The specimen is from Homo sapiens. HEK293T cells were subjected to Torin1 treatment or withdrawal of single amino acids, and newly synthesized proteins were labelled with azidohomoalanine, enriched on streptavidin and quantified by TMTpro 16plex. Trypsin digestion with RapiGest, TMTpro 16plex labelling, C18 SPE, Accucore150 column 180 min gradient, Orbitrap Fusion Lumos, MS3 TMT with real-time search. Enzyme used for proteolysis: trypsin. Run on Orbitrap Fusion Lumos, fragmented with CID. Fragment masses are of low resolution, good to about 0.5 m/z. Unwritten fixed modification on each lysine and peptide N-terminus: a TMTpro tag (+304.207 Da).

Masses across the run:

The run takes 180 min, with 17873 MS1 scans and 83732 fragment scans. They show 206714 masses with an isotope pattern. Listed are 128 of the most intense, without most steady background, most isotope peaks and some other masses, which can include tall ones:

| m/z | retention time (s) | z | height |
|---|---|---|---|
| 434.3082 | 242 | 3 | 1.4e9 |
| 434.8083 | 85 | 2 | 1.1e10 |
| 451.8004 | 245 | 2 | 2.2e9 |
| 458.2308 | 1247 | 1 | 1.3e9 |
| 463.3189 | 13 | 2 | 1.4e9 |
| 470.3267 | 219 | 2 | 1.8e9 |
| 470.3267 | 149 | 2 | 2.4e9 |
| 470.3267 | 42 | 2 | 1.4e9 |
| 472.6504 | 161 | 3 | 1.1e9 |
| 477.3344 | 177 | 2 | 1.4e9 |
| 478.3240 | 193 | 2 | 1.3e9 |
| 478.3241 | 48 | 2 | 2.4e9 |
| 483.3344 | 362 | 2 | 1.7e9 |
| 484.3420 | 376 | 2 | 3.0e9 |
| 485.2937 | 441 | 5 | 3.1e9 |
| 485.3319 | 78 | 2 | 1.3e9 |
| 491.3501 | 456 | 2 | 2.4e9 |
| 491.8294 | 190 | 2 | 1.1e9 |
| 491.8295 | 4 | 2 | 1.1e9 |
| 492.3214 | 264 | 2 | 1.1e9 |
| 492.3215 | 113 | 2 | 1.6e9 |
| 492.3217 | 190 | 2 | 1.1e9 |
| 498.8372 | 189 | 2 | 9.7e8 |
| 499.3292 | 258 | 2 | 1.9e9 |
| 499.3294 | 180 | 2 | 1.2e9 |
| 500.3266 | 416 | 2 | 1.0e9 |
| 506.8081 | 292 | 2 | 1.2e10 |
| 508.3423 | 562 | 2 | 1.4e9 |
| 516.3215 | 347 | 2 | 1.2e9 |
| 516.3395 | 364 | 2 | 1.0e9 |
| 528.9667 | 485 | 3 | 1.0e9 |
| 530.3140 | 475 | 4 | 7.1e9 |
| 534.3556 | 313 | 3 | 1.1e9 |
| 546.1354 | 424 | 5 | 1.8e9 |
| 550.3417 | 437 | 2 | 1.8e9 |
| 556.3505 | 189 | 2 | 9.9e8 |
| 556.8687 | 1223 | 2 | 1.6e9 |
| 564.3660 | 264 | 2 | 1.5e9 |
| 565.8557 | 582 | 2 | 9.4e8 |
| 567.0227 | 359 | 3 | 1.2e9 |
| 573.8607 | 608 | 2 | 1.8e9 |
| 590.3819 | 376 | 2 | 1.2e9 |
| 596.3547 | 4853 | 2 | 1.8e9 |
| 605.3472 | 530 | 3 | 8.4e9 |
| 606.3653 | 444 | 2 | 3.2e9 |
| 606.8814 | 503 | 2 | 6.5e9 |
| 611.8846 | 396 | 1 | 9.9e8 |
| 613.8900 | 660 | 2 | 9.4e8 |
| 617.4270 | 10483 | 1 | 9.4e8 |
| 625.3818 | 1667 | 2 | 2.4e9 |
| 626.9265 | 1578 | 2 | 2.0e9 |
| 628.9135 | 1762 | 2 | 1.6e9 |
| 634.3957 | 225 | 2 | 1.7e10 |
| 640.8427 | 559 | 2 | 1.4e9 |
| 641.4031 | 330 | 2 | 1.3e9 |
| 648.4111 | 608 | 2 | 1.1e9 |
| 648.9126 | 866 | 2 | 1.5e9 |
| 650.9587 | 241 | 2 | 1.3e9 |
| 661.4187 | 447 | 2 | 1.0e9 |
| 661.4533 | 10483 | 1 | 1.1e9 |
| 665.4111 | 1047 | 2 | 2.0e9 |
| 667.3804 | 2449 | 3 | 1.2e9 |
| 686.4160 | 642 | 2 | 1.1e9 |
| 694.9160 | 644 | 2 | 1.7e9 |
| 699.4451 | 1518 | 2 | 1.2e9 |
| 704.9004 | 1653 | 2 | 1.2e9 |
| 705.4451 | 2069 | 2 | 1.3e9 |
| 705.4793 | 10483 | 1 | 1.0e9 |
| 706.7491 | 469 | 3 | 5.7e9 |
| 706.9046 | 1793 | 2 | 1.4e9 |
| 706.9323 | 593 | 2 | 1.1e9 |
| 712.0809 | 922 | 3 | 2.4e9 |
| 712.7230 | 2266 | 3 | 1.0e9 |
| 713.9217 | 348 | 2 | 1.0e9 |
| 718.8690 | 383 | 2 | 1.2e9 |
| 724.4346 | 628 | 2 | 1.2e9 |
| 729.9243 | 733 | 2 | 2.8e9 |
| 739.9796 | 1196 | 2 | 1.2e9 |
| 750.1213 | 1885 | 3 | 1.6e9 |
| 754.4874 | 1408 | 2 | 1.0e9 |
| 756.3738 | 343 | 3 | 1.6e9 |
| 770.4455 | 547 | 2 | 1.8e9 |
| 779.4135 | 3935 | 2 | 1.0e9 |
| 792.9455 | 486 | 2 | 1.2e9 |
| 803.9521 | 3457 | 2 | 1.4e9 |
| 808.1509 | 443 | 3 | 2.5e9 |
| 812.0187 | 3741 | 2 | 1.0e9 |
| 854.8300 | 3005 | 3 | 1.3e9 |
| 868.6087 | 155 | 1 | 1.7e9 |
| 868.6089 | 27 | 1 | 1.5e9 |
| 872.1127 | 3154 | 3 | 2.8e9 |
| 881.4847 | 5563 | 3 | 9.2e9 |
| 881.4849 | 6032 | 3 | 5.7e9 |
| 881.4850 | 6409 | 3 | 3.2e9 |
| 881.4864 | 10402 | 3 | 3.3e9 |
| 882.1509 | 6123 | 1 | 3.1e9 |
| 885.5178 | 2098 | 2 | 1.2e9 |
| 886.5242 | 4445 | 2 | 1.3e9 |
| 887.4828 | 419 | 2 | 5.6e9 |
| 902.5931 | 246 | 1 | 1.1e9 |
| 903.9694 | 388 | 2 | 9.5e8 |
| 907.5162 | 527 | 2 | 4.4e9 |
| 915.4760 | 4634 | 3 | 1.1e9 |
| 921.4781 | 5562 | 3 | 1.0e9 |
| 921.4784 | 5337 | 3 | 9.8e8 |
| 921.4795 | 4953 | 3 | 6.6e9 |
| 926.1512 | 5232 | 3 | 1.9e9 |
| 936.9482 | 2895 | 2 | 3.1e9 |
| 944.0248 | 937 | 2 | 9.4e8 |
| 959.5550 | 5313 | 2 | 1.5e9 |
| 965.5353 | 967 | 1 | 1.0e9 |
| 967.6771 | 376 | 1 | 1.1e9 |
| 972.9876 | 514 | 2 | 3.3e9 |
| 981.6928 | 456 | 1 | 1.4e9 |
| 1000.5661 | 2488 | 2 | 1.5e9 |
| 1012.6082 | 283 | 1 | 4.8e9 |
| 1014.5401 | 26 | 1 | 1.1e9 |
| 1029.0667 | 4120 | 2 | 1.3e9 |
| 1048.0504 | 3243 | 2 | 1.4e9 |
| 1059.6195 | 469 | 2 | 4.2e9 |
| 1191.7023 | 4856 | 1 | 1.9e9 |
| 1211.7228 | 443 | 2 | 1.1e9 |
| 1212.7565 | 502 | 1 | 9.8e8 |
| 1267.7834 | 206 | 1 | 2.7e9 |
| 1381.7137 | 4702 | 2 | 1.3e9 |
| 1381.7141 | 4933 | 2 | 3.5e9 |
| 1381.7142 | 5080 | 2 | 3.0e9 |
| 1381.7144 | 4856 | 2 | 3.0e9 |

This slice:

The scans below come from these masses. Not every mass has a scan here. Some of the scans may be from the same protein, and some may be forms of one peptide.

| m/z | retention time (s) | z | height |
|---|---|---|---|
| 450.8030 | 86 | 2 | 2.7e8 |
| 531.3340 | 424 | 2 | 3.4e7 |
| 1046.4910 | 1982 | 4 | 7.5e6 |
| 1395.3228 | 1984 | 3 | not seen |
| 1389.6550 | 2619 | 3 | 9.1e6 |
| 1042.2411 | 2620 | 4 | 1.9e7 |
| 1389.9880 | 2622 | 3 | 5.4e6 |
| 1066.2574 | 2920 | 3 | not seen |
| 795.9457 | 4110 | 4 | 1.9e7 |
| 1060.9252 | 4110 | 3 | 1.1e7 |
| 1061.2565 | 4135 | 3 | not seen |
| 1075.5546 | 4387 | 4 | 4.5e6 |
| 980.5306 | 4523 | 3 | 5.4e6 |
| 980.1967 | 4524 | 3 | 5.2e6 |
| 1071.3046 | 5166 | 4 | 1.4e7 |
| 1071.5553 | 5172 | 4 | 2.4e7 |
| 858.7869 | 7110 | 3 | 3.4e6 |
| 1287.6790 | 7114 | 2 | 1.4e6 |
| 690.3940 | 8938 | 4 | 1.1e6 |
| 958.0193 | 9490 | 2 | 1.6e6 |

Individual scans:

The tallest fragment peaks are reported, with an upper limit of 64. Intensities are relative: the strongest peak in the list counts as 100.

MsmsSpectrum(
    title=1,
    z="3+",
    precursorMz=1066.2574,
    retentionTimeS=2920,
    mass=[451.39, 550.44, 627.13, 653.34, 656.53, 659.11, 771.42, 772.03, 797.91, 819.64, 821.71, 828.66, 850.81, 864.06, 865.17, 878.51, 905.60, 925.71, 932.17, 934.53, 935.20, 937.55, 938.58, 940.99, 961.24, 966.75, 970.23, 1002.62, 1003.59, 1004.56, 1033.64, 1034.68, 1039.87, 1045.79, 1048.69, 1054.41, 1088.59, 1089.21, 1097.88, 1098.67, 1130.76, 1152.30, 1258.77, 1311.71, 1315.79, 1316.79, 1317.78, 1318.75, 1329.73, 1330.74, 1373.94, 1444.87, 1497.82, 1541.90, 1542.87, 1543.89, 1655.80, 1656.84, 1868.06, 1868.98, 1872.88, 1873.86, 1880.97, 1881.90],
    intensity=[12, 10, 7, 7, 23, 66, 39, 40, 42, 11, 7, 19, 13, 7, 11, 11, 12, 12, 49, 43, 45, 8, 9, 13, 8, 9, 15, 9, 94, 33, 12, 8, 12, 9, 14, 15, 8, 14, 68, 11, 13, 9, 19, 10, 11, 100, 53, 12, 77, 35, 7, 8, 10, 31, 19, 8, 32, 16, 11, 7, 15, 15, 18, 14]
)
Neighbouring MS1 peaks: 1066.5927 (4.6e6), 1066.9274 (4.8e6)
Possible peptides:
- GAAAAATGQPGTAPAGTPGAPPLAGM[+15.9949]AIVK: 90%
Source protein: Transcription intermediary factor 1-beta (TRIM28, Q13263)
Peak annotations: y1 at 451.39 | y2 at 550.44 | y10++ at 659.11 | y13++ at 771.42 | b17-H2O++ at 819.64 | b17++ at 828.66 | y15++ at 850.81 | b19++ at 905.60 | y17-H2O++ at 925.71 | b20-H2O++ at 932.17 | y17++ at 934.53 | y6 at 938.58 | b20++ at 940.99 | y18-H2O++ at 961.24 | y18++ at 970.23 | b9 at 1003.59 | b9 13C at 1004.56 | y21-H2O++ at 1088.59 | y21++ at 1097.88 | b12 or b27-H2O++ at 1258.77 | y26++ or b13-H2O at 1311.71 | y10 at 1316.79 | y10 13C at 1317.78 | b13 at 1329.73 | b13 13C at 1330.74 | y12 at 1444.87 | b15 at 1497.82 | y13 at 1541.90 | y13 13C at 1542.87 | b17 at 1655.80 | b17 13C at 1656.84 | y17 at 1868.06 | y17 13C at 1868.98 | b20 at 1880.97 | b20 13C at 1881.90

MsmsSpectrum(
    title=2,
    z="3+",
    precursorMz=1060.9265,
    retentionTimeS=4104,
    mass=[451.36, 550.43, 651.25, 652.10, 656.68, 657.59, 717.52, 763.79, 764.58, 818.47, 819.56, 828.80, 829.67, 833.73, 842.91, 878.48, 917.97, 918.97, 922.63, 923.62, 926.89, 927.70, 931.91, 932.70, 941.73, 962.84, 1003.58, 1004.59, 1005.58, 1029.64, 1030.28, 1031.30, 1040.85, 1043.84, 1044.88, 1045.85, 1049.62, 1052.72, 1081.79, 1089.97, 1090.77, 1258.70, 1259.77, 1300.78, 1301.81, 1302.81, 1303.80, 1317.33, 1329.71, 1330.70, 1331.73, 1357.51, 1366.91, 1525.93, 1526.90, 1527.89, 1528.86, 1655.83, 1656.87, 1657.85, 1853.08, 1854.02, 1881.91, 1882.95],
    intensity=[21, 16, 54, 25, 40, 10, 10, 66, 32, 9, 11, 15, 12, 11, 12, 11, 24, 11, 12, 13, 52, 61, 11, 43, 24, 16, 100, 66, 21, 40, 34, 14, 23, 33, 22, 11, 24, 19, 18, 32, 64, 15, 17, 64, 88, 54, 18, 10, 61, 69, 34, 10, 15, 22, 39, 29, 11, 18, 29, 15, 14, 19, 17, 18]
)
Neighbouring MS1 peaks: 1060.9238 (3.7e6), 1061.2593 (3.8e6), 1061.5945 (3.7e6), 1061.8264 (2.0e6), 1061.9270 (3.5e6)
Relative to scan 1, the neutral mass is about 15.99 Da lighter. Recurring here: that scan's b9, b13, b17, b17++, y1 and y2. Moved by the same mass, divided by the ion's charge: scan 1's y6 to 922.63, y10 to 1300.78, y10++ to 651.25, y13 to 1525.93, y13++ to 763.79.
Possible peptides:
- GAAAAATGQPGTAPAGTPGAPPLAGMAIVK: 90%
Source protein: Transcription intermediary factor 1-beta (TRIM28, Q13263)
Peak annotations: y1 at 451.36 | y2 at 550.43 | y10++ at 651.25 | b6 or y4-NH3 at 717.52 | y13++ at 763.79 | b7 at 818.47 | b17-H2O++ at 819.56 | b17++ at 828.80 | y15-H2O++ at 833.73 | y15++ at 842.91 | y16++ at 878.48 | y6 at 922.63 | y17++ at 926.89 | b20-H2O++ at 931.91 | b9 at 1003.58 | b9 13C at 1004.59 | y21++ at 1089.97 | b12 at 1258.70 | y10 at 1300.78 | b13 at 1329.71 | y13 at 1525.93 | b17 at 1655.83

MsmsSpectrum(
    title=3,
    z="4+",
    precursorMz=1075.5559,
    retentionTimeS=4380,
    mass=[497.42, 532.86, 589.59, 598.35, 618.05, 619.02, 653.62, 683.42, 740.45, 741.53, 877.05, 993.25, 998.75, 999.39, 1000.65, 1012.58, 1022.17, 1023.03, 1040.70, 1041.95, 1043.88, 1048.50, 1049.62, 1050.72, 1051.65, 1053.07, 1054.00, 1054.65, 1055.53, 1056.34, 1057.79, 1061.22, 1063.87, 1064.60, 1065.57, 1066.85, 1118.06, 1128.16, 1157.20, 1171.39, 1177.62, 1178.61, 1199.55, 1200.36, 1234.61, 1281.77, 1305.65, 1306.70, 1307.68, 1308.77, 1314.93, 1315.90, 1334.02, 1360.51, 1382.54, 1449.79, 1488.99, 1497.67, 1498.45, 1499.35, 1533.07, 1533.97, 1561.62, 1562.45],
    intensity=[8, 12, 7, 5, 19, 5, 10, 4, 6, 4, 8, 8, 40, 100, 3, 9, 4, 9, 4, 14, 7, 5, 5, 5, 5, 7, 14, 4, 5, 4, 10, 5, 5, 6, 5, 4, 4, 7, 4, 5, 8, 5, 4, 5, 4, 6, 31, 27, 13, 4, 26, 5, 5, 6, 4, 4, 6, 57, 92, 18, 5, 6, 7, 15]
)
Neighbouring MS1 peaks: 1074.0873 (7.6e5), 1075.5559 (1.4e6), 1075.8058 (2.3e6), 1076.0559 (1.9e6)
Possible peptides:
- EEETEAAIGAPPTATEGPETKPVLM[+15.9949]ALAEGPGAEGPR isolated at M+1: 30%
- something else: 70%
Source protein: Transcription intermediary factor 1-beta (TRIM28, Q13263), if the peptide is right
Peak annotations: b7++ at 532.86 | b9++ at 618.05 | y7 at 683.42 | y8 at 740.45 | y8 13C at 741.53 | b6 at 993.25 | y27+++ at 998.75 | y18++ at 1057.79 | b7 at 1064.60 | b7 13C at 1065.57 | b8 at 1177.62 | b8 13C at 1178.61 | b9 at 1234.61 | b10 at 1305.65 | b10 13C at 1306.70 | y27++ at 1497.67

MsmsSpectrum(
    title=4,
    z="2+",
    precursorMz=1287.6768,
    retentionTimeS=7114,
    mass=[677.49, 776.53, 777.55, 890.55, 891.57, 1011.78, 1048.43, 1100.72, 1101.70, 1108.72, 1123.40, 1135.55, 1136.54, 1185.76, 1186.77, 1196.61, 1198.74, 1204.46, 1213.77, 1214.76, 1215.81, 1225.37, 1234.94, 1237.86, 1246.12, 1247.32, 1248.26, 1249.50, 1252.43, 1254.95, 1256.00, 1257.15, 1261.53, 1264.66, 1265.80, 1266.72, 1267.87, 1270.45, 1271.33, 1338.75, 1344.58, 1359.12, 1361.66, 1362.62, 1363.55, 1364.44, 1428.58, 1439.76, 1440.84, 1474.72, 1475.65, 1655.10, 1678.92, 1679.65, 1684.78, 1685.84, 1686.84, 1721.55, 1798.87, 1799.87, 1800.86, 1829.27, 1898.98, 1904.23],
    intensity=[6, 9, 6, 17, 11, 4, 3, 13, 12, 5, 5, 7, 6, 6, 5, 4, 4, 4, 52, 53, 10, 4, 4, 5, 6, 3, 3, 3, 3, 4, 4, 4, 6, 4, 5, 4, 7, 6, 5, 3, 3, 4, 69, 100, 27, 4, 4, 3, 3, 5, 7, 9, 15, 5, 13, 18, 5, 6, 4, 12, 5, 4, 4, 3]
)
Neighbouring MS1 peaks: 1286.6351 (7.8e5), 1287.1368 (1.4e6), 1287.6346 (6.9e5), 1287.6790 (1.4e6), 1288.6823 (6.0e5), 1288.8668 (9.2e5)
Possible peptides:
- GPAFVNPLIPESPEEEELFR: 90%
Source protein: Acyl-coenzyme A thioesterase 9, mitochondrial (ACOT9, Q9Y305)
Peak annotations: b4 at 677.49 | b5 at 776.53 | b5 13C at 777.55 | b6 at 890.55 | b6 13C at 891.57 | y8 at 1048.43 | b8 at 1100.72 | y9 at 1135.55 | y9 13C at 1136.54 | a9 at 1185.76 | b9 at 1213.77 | y10 at 1264.66 | y11-NH3 at 1344.58 | y11 at 1361.66 | b11 at 1439.76 | b11 13C at 1440.84 | y12 at 1474.72 | y14 at 1684.78 | y15 at 1798.87

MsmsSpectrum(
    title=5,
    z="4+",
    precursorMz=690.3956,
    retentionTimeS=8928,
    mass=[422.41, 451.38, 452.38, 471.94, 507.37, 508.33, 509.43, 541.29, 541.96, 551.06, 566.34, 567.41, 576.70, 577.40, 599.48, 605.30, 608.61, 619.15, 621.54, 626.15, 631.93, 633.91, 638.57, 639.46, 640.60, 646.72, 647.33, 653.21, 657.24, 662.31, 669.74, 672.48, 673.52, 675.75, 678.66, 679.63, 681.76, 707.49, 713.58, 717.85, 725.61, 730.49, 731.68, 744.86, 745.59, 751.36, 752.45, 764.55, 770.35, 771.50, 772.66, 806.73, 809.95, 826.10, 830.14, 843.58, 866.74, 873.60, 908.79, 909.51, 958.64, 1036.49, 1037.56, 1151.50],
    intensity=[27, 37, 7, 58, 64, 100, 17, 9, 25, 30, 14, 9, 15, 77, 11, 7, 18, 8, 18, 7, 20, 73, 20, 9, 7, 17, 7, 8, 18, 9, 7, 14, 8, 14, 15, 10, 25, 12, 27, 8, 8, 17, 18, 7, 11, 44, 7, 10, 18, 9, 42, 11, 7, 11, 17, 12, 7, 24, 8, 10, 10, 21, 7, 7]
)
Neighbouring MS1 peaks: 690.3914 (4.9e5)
Possible peptides:
- LIAQIVASDPDFYSEAILGK: 90%
Source protein: Ubiquitin thioesterase OTU1 (YOD1, Q5VVQ6)
Peak annotations: y1 at 451.38 | y1 13C at 452.38 | b6++ at 471.94 | b7++ at 507.37 | y2 at 508.33 | y2 13C at 509.43 | y3 at 621.54 | b10++ at 657.24 | b4 at 730.49 | y11++ at 772.66 | y12++ at 830.14 | b5 at 843.58 | y13++ at 873.60 | y15++ at 958.64

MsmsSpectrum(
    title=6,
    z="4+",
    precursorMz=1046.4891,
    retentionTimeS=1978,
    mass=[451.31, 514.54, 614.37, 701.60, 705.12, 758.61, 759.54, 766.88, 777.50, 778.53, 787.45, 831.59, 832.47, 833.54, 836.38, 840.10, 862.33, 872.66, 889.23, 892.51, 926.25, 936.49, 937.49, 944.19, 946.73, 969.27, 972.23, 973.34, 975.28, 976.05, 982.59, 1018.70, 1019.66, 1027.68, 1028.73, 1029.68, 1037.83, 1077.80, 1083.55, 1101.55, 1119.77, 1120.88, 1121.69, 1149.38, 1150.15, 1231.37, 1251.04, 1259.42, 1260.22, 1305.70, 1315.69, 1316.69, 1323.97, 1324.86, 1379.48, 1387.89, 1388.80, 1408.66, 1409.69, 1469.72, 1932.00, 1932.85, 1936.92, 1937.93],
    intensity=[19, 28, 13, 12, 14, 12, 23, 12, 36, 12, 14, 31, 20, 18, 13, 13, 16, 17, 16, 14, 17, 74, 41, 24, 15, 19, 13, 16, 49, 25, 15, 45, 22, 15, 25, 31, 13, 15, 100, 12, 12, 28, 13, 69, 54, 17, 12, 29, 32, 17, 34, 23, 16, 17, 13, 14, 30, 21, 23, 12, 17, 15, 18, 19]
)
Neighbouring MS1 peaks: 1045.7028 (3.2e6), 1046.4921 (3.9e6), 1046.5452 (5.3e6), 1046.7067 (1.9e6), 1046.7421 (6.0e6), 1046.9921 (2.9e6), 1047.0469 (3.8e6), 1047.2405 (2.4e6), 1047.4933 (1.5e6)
Possible peptides:
- Q[+0.9840]GSGSSQPM[+15.9949]EVQEGYGFGSGDDPYSSAEPHVSGVK: 40%
- QGSGSSQPM[+15.9949]EVQEGYGFGSGDDPYSSAEPHVSGVK isolated at M+1: 20%
- QGSGSSQ[+0.9840]PM[+15.9949]EVQEGYGFGSGDDPYSSAEPHVSGVK: 15%
- QGSGSSQPM[+15.9949]EVQ[+0.9840]EGYGFGSGDDPYSSAEPHVSGVK: 10%
Source protein: Transcription intermediary factor 1-beta (TRIM28, Q13263)
Peak annotations for the leading candidate: y1 at 451.31 | y7++ at 514.54 | y9++ at 614.37 | y11++ at 701.60 | y13++ at 831.59 | y22+++ at 840.10 | y14++ at 889.23 | y15++ at 946.73 | y16++ at 975.28 | y17++ at 1018.70 | y7 at 1027.68 | y19++ at 1120.88 | y20++ at 1149.38 | y22++ at 1259.42 | y23++ at 1323.97 | y24++ at 1387.89 | b11 at 1409.69 | b26-H2O++ at 1469.72 | y16-NH3 at 1932.00 | y16-NH3 13C at 1932.85

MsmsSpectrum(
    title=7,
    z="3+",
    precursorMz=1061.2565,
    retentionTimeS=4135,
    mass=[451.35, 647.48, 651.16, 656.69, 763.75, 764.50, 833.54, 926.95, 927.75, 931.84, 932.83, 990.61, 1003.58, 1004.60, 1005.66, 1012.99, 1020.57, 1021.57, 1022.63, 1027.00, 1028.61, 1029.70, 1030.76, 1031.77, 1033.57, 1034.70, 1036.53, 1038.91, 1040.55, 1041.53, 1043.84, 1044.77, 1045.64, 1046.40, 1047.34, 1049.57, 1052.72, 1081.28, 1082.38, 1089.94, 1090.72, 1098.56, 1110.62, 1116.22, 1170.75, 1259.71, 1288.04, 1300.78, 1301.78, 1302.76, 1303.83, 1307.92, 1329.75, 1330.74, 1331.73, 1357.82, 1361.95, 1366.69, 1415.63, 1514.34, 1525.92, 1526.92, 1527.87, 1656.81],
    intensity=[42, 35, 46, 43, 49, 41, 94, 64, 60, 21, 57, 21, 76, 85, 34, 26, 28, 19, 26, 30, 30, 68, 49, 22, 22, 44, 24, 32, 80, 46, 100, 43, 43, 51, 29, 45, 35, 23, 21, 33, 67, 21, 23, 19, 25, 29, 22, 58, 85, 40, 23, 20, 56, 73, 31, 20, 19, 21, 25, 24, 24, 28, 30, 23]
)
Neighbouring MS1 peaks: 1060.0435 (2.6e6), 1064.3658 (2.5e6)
Possible peptides: unassigned

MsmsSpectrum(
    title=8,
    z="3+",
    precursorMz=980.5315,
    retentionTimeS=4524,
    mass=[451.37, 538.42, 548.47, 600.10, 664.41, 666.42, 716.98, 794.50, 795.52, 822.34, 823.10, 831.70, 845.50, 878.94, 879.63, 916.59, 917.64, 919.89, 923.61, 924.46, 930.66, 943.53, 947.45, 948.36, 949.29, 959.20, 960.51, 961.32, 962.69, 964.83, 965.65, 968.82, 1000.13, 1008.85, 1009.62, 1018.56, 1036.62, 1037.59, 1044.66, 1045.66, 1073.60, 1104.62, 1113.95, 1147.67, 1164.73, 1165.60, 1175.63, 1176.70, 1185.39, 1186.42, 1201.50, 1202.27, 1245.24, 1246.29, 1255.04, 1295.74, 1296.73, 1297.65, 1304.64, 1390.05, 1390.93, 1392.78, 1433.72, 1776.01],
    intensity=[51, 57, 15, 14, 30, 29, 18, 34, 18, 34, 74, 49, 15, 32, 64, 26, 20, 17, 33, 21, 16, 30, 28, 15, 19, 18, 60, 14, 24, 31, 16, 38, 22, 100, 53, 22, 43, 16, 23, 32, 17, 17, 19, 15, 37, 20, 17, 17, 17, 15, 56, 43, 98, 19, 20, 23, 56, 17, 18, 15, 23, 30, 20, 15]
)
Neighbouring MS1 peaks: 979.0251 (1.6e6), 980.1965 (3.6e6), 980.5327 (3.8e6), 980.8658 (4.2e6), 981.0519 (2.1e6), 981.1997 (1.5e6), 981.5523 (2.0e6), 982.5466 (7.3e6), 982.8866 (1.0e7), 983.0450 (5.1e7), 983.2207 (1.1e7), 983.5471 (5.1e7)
Possible peptides:
- EALNLAQMQ[+0.9840]EQTLQLEQQSK: 60%
- EALNLAQ[+0.9840]MQEQTLQLEQQSK: 25%
- EALNLAQMQEQ[+0.9840]TLQLEQQSK: 5%
Source protein: ATPase family AAA domain-containing protein 3B (ATAD3B, Q5T9A4)
Peak annotations for the leading candidate: y1 at 451.37 | y2 at 538.42 | y3 at 666.42 | y4 at 794.50 | y4 13C at 795.52 | b12-H2O++ at 823.10 | b5 at 845.50 | b13-H2O++ at 879.63 | b6 at 916.59 | y5 at 923.61 | y5 13C at 924.46 | b14-H2O++ at 943.53 | b15-H2O++ at 1000.13 | b15++ at 1008.85 | y6-H2O at 1018.56 | y6 at 1036.62 | y6 13C at 1037.59 | b7 at 1044.66 | b16++ at 1073.60 | y16++ at 1104.62 | y7-NH3 or a8 at 1147.67 | y7 at 1164.73 | y7 13C at 1165.60 | b8 at 1175.63 | b18++ at 1201.50 | b19++ at 1245.24 | b9 at 1304.64 | b10 at 1433.72 | b13 at 1776.01

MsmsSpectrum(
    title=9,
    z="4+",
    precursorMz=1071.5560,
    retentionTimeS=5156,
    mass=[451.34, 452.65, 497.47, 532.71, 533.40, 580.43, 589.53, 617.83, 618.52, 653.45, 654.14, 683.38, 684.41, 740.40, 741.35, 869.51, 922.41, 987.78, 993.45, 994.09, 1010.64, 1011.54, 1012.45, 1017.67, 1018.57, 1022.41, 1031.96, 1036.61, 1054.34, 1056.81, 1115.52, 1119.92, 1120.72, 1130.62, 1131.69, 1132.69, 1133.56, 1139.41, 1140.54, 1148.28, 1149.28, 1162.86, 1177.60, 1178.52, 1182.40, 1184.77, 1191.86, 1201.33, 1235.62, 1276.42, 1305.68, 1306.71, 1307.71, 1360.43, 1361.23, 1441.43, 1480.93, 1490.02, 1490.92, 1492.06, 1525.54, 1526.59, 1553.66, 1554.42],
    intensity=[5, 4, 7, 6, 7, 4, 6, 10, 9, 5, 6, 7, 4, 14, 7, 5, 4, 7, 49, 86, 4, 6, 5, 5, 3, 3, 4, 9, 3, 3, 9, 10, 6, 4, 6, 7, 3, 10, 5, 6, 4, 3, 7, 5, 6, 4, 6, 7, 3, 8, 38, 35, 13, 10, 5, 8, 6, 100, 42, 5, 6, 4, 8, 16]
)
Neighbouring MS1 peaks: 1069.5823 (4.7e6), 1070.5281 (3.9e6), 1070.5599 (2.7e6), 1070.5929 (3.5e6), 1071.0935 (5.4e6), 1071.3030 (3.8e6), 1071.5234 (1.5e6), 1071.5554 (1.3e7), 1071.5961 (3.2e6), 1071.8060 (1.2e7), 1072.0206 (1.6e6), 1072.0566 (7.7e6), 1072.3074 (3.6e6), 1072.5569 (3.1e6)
Possible peptides: no confident match

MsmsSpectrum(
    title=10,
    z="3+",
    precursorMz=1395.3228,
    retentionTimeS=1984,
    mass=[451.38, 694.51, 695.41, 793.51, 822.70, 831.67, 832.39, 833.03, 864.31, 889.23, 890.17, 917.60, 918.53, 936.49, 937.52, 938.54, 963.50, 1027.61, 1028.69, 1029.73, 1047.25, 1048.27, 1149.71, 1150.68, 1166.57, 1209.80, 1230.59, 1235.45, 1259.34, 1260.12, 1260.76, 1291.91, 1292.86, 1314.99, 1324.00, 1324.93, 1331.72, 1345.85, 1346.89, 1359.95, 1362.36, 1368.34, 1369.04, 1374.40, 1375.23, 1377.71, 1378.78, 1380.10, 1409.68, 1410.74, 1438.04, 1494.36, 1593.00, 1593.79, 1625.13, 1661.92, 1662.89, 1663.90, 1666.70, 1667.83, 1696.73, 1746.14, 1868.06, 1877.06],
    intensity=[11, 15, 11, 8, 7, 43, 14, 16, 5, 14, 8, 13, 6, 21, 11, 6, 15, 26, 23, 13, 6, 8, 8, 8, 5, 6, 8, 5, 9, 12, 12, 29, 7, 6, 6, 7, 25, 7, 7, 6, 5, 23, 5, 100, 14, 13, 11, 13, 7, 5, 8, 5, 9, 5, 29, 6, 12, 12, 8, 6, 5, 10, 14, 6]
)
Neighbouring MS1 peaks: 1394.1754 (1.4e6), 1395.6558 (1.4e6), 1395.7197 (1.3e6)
Possible peptides:
- QGSGSSQPM[+15.9949]EVQEGYGFGSGDDPYSSAEPHVSGVK isolated at M+2: 80%
- something else: 20%
Source protein: Transcription intermediary factor 1-beta (TRIM28, Q13263), if the peptide is right
Peak annotations: y1 at 451.38 | y4 at 694.51 | y5 at 793.51 | y13++ at 831.67 | y14++ at 889.23 | b7 at 936.49 | b7 13C at 937.52 | y7 at 1027.61 | y18++ at 1047.25 | y9-H2O at 1209.80 | y21++ at 1230.59 | y22++ at 1259.34 | y23++ at 1324.00 | y13 at 1661.92

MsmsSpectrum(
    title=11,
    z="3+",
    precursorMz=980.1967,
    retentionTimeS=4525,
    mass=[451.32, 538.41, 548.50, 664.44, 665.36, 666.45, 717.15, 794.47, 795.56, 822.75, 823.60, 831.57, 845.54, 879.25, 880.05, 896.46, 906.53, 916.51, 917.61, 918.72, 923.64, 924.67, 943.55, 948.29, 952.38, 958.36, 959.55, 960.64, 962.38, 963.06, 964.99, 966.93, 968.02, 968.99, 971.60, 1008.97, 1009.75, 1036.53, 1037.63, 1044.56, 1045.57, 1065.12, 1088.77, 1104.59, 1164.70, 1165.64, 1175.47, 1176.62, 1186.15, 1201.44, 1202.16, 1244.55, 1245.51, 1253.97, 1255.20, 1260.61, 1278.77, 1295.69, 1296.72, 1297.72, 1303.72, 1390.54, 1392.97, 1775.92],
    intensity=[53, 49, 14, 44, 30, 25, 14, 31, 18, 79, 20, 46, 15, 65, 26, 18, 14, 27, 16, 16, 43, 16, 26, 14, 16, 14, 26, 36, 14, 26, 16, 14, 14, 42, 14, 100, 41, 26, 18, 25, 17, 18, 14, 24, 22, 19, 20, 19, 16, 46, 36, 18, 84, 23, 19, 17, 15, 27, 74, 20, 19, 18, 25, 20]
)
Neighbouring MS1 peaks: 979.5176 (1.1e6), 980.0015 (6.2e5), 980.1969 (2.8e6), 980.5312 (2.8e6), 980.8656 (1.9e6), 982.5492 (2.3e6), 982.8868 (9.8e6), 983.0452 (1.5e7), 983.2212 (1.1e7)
Possible peptides:
- EALNLAQMQEQTLQLEQQSK: 99%
Source protein: ATPase family AAA domain-containing protein 3B (ATAD3B, Q5T9A4)
Peak annotations: y1 at 451.32 | y2 at 538.41 | y3 at 666.45 | b10++ at 717.15 | y4 at 794.47 | y4 13C at 795.56 | b12-H2O++ at 822.75 | b12++ at 831.57 | b5 at 845.54 | b13-H2O++ at 879.25 | y5-NH3 at 906.53 | b6 at 916.51 | b6 13C at 917.61 | y5 at 923.64 | y5 13C at 924.67 | y13++ at 948.29 | b14++ at 952.38 | b15++ at 1008.97 | y6 at 1036.53 | y6 13C at 1037.63 | b7 at 1044.56 | b7 13C at 1045.57 | y7 at 1164.70 | y7 13C at 1165.64 | b18++ at 1201.44 | b9 at 1303.72

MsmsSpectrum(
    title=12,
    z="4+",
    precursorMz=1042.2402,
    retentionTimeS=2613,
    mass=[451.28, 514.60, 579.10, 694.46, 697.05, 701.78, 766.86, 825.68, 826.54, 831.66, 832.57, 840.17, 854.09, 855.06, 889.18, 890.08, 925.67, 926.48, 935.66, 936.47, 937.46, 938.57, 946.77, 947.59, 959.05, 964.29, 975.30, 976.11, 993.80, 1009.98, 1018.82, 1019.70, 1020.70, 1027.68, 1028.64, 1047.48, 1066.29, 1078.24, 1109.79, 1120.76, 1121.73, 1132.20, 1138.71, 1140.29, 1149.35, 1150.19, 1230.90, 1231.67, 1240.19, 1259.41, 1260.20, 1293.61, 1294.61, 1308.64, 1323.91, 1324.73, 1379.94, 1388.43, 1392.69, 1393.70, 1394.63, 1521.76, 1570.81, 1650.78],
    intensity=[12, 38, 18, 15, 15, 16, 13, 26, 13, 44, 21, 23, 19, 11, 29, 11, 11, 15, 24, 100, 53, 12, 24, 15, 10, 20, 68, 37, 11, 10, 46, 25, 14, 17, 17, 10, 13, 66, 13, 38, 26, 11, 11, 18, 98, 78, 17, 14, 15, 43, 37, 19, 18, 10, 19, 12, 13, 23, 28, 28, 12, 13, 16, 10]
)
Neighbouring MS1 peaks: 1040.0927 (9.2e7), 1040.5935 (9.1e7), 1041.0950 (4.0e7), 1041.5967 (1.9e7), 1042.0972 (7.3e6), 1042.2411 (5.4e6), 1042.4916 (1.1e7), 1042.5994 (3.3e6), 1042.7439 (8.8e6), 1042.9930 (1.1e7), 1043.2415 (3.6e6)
Possible peptides:
- QGSGSSQPMEVQEGYGFGSGDDPYSSAEPHVSGVK: 99%
Source protein: Transcription intermediary factor 1-beta (TRIM28, Q13263)
Peak annotations: y1 at 451.28 | y7++ at 514.60 | y8++ at 579.10 | y4 at 694.46 | y13++ at 831.66 | y14++ at 889.18 | y24+++ at 925.67 | b7 at 936.47 | b7 13C at 937.46 | y15++ at 946.77 | y16++ at 975.30 | y17++ at 1018.82 | y7 at 1027.68 | y18++ at 1047.48 | b18++ at 1066.29 | b19++ at 1109.79 | y19++ at 1120.76 | y20++ or y30+++ at 1149.35 | y21++ at 1230.90 | y22++ at 1259.41 | b10 at 1293.61 | b10 13C at 1294.61 | y23++ at 1323.91 | b11 at 1392.69 | b11 13C at 1393.70

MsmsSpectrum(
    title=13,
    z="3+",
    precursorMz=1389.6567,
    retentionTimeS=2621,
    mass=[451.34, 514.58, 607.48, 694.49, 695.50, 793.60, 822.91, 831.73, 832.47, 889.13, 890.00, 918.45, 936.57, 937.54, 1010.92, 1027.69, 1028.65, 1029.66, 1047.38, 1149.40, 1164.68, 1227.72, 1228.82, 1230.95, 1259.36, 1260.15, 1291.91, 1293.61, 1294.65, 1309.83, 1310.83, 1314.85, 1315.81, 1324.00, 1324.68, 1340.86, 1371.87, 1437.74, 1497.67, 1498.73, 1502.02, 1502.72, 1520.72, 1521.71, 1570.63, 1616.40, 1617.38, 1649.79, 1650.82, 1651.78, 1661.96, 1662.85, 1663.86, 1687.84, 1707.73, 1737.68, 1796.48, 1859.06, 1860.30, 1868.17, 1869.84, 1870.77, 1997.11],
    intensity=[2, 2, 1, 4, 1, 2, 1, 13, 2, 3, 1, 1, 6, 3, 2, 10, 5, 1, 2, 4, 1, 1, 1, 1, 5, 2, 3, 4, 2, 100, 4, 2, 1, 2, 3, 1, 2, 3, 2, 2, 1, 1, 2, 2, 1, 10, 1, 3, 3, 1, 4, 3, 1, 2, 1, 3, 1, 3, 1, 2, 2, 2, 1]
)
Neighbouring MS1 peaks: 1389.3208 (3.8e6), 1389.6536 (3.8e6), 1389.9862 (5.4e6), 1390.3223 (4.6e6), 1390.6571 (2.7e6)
Possible peptides:
- QGSGSSQPMEVQ[+0.9840]EGYGFGSGDDPYSSAEPHVSGVK: 45%
- QGSGSSQPMEVQEGYGFGSGDDPYSSAEPHVSGVK isolated at M+1: 5%
- something else: 50%
Source protein: Transcription intermediary factor 1-beta (TRIM28, Q13263), if the peptide is right
Peak annotations for the leading candidate: y1 at 451.34 | y7++ at 514.58 | y3 at 607.48 | y4 at 694.49 | y4 13C at 695.50 | y5 at 793.60 | y13++ at 831.73 | y14++ at 889.13 | b7 at 936.57 | b7 13C at 937.54 | y7 at 1027.69 | y7 13C at 1028.65 | y20++ at 1149.40 | y9 at 1227.72 | y22++ at 1259.36 | b10 at 1293.61 | b10 13C at 1294.65 | y10 at 1314.85 | y10 13C at 1315.81 | y23++ at 1324.00 | y25++ at 1437.74 | b12 at 1521.71 | y28++ at 1616.40 | b13 at 1650.82 | b13 13C at 1651.78 | y13 at 1661.96 | y13 13C at 1662.85 | b30++ at 1687.84 | y34++ at 1868.17 | b15 at 1870.77

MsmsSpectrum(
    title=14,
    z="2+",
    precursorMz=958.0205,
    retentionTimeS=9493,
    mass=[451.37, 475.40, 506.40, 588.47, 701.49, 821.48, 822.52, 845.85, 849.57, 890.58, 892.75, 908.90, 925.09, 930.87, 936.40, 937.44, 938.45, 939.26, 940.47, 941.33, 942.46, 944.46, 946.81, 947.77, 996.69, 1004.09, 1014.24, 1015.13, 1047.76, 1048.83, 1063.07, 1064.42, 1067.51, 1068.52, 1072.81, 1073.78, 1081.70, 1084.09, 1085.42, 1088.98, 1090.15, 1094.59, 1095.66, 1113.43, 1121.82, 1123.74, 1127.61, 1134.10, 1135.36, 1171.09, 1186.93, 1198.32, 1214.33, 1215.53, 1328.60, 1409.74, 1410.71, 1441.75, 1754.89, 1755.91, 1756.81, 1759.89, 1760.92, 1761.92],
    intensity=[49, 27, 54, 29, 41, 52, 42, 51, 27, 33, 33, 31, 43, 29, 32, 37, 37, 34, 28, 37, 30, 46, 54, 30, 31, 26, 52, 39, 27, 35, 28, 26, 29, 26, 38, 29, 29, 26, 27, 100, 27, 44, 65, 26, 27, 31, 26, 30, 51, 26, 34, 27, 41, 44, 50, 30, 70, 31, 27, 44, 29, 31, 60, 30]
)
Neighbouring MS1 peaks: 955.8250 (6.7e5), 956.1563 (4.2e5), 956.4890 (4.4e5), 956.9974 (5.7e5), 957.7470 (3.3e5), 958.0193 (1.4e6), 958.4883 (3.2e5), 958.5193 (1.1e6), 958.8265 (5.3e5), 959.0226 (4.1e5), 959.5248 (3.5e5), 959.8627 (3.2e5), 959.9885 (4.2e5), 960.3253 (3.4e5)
Possible peptides:
- GLLLFMDEADAFLR: 90%
Source protein: ATPase family AAA domain-containing protein 3B (ATAD3B, Q5T9A4)
Peak annotations: b2 at 475.40 | y4 at 506.40 | b3 at 588.47 | b4 at 701.49 | y7 at 821.48 | y8 at 936.40 | y9 at 1067.51 | b7 at 1094.59 | y10 at 1214.33 | b10 at 1409.74

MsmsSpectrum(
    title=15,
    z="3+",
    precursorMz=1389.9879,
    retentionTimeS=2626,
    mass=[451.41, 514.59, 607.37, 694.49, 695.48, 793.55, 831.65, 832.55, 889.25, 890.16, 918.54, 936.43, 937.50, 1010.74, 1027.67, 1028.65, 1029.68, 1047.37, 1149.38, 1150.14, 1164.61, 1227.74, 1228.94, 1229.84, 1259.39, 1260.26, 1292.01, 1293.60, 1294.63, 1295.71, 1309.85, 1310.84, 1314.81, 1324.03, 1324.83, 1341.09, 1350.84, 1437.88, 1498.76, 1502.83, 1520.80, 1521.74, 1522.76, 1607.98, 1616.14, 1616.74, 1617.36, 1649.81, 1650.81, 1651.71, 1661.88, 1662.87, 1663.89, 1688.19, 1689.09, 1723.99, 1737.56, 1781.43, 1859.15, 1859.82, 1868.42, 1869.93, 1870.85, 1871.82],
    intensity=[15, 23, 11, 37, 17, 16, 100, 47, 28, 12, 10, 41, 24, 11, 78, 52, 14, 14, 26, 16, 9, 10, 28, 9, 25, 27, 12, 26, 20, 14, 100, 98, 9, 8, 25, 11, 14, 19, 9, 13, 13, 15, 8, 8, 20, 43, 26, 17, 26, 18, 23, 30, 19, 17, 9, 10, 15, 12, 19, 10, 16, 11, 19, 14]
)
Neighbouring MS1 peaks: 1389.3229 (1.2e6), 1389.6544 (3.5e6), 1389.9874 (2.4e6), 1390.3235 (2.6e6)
Possible peptides:
- QGSGSSQPMEVQ[+0.9840]EGYGFGSGDDPYSSAEPHVSGVK isolated at M+1: 65%
- QGSGSSQPMEVQEGYGFGSGDDPYSSAEPHVSGVK isolated at M+2: 25%
Source protein: Transcription intermediary factor 1-beta (TRIM28, Q13263)
Peak annotations for the leading candidate: y1 at 451.41 | y7++ at 514.59 | y3 at 607.37 | y4 at 694.49 | y4 13C at 695.48 | y5 at 793.55 | y13++ at 831.65 | y14++ at 889.25 | b7-H2O at 918.54 | b7 at 936.43 | b7 13C at 937.50 | y7 at 1027.67 | y7 13C at 1028.65 | y18++ at 1047.37 | y20++ at 1149.38 | b9 at 1164.61 | y9 at 1227.74 | y22++ at 1259.39 | b10 at 1293.60 | b10 13C at 1294.63 | y10 at 1314.81 | y23++ at 1324.03 | y25++ at 1437.88 | b12 at 1521.74 | b12 13C at 1522.76 | y28++ at 1616.74 | b13 at 1650.81 | b13 13C at 1651.71 | y13 at 1661.88 | b30++ at 1688.19 | y30++ at 1723.99 | b31++ at 1737.56 | b34++ or y34-H2O++ at 1859.15 | b15 at 1870.85 | b15 13C at 1871.82

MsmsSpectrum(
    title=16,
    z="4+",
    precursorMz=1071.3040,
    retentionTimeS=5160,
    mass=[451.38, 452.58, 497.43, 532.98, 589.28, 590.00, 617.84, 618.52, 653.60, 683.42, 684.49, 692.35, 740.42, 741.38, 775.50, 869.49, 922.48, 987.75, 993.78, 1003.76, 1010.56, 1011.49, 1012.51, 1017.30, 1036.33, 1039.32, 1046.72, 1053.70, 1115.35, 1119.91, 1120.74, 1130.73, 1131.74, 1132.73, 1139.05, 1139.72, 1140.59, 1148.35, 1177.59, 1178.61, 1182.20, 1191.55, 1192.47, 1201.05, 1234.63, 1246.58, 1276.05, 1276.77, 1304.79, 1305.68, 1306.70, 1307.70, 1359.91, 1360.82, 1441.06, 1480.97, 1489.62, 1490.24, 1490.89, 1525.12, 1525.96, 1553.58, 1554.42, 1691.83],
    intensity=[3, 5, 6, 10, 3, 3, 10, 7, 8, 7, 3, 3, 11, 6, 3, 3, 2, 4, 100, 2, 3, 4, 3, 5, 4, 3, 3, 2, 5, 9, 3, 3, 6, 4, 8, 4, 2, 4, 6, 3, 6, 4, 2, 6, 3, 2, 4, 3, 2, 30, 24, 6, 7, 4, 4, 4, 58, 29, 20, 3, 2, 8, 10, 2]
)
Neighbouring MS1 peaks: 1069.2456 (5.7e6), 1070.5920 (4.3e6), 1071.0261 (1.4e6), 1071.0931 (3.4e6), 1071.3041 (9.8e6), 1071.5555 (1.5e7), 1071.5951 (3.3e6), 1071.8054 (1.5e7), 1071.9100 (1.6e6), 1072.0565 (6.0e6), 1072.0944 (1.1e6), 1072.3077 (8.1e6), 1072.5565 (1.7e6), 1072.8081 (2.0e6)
Possible peptides:
- EEETEAAIGAPPTATEGPETKPVLMALAEGPGAEGPR: 90%
Source protein: Transcription intermediary factor 1-beta (TRIM28, Q13263)
Peak annotations: b7++ at 532.98 | b9++ at 617.84 | y7 at 683.42 | y7 13C at 684.49 | b3 at 692.35 | y8 at 740.42 | y8 13C at 741.38 | y9 at 869.49 | y11 at 1053.70 | b8 at 1177.59 | b8 13C at 1178.61 | b9 at 1234.63 | b10 at 1305.68 | b10 13C at 1306.70 | b21++ at 1359.91 | y27++ at 1489.62 | y29++ at 1553.58

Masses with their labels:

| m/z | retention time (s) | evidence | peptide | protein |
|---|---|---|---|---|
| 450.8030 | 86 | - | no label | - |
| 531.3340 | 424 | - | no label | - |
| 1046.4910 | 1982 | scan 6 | Q[+0.9840]GSGSSQPM[+15.9949]EVQEGYGFGSGDDPYSSAEPHVSGVK (modification uncertain) | TRIM28 |
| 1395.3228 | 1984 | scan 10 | QGSGSSQPM[+15.9949]EVQEGYGFGSGDDPYSSAEPHVSGVK isolated at M+2 (uncertain) | TRIM28, if the peptide is right |
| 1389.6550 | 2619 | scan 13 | QGSGSSQPMEVQ[+0.9840]EGYGFGSGDDPYSSAEPHVSGVK (only a guess) | TRIM28, if the peptide is right |
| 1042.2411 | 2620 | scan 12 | QGSGSSQPMEVQEGYGFGSGDDPYSSAEPHVSGVK | TRIM28 |
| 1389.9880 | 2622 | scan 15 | QGSGSSQPMEVQ[+0.9840]EGYGFGSGDDPYSSAEPHVSGVK isolated at M+1 (uncertain) | TRIM28 |
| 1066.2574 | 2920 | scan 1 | GAAAAATGQPGTAPAGTPGAPPLAGM[+15.9949]AIVK | TRIM28 |
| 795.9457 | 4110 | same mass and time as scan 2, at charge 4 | GAAAAATGQPGTAPAGTPGAPPLAGMAIVK | TRIM28 |
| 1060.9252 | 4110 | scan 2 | GAAAAATGQPGTAPAGTPGAPPLAGMAIVK | TRIM28 |
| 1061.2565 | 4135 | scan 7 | no label | - |
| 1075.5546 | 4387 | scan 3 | EEETEAAIGAPPTATEGPETKPVLM[+15.9949]ALAEGPGAEGPR isolated at M+1 (only a guess) | TRIM28, if the peptide is right |
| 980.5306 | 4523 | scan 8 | EALNLAQMQ[+0.9840]EQTLQLEQQSK (site uncertain) | ATAD3B |
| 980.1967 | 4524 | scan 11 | EALNLAQMQEQTLQLEQQSK | ATAD3B |
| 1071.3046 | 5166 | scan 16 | EEETEAAIGAPPTATEGPETKPVLMALAEGPGAEGPR | TRIM28 |
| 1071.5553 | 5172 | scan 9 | no label | - |
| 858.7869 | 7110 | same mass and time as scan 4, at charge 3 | GPAFVNPLIPESPEEEELFR | ACOT9 |
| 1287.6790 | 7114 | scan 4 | GPAFVNPLIPESPEEEELFR | ACOT9 |
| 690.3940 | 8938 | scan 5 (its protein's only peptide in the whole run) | LIAQIVASDPDFYSEAILGK | YOD1 (rests on one peptide) |
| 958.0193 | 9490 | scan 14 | GLLLFMDEADAFLR | ATAD3B |

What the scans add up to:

- Scans 1, 2, 6, 12, 15 and 16: 3 peptides of Transcription intermediary factor 1-beta (TRIM28, Q13263). These scans cover residues 435-469 and 525-591 of its 835 residues. Scans 3, 10 and 13 may belong here too.
- Scans 8, 11 and 14: 2 peptides of ATPase family AAA domain-containing protein 3B (ATAD3B, Q5T9A4). These scans cover residues 73-92 and 405-418 of its 648 residues.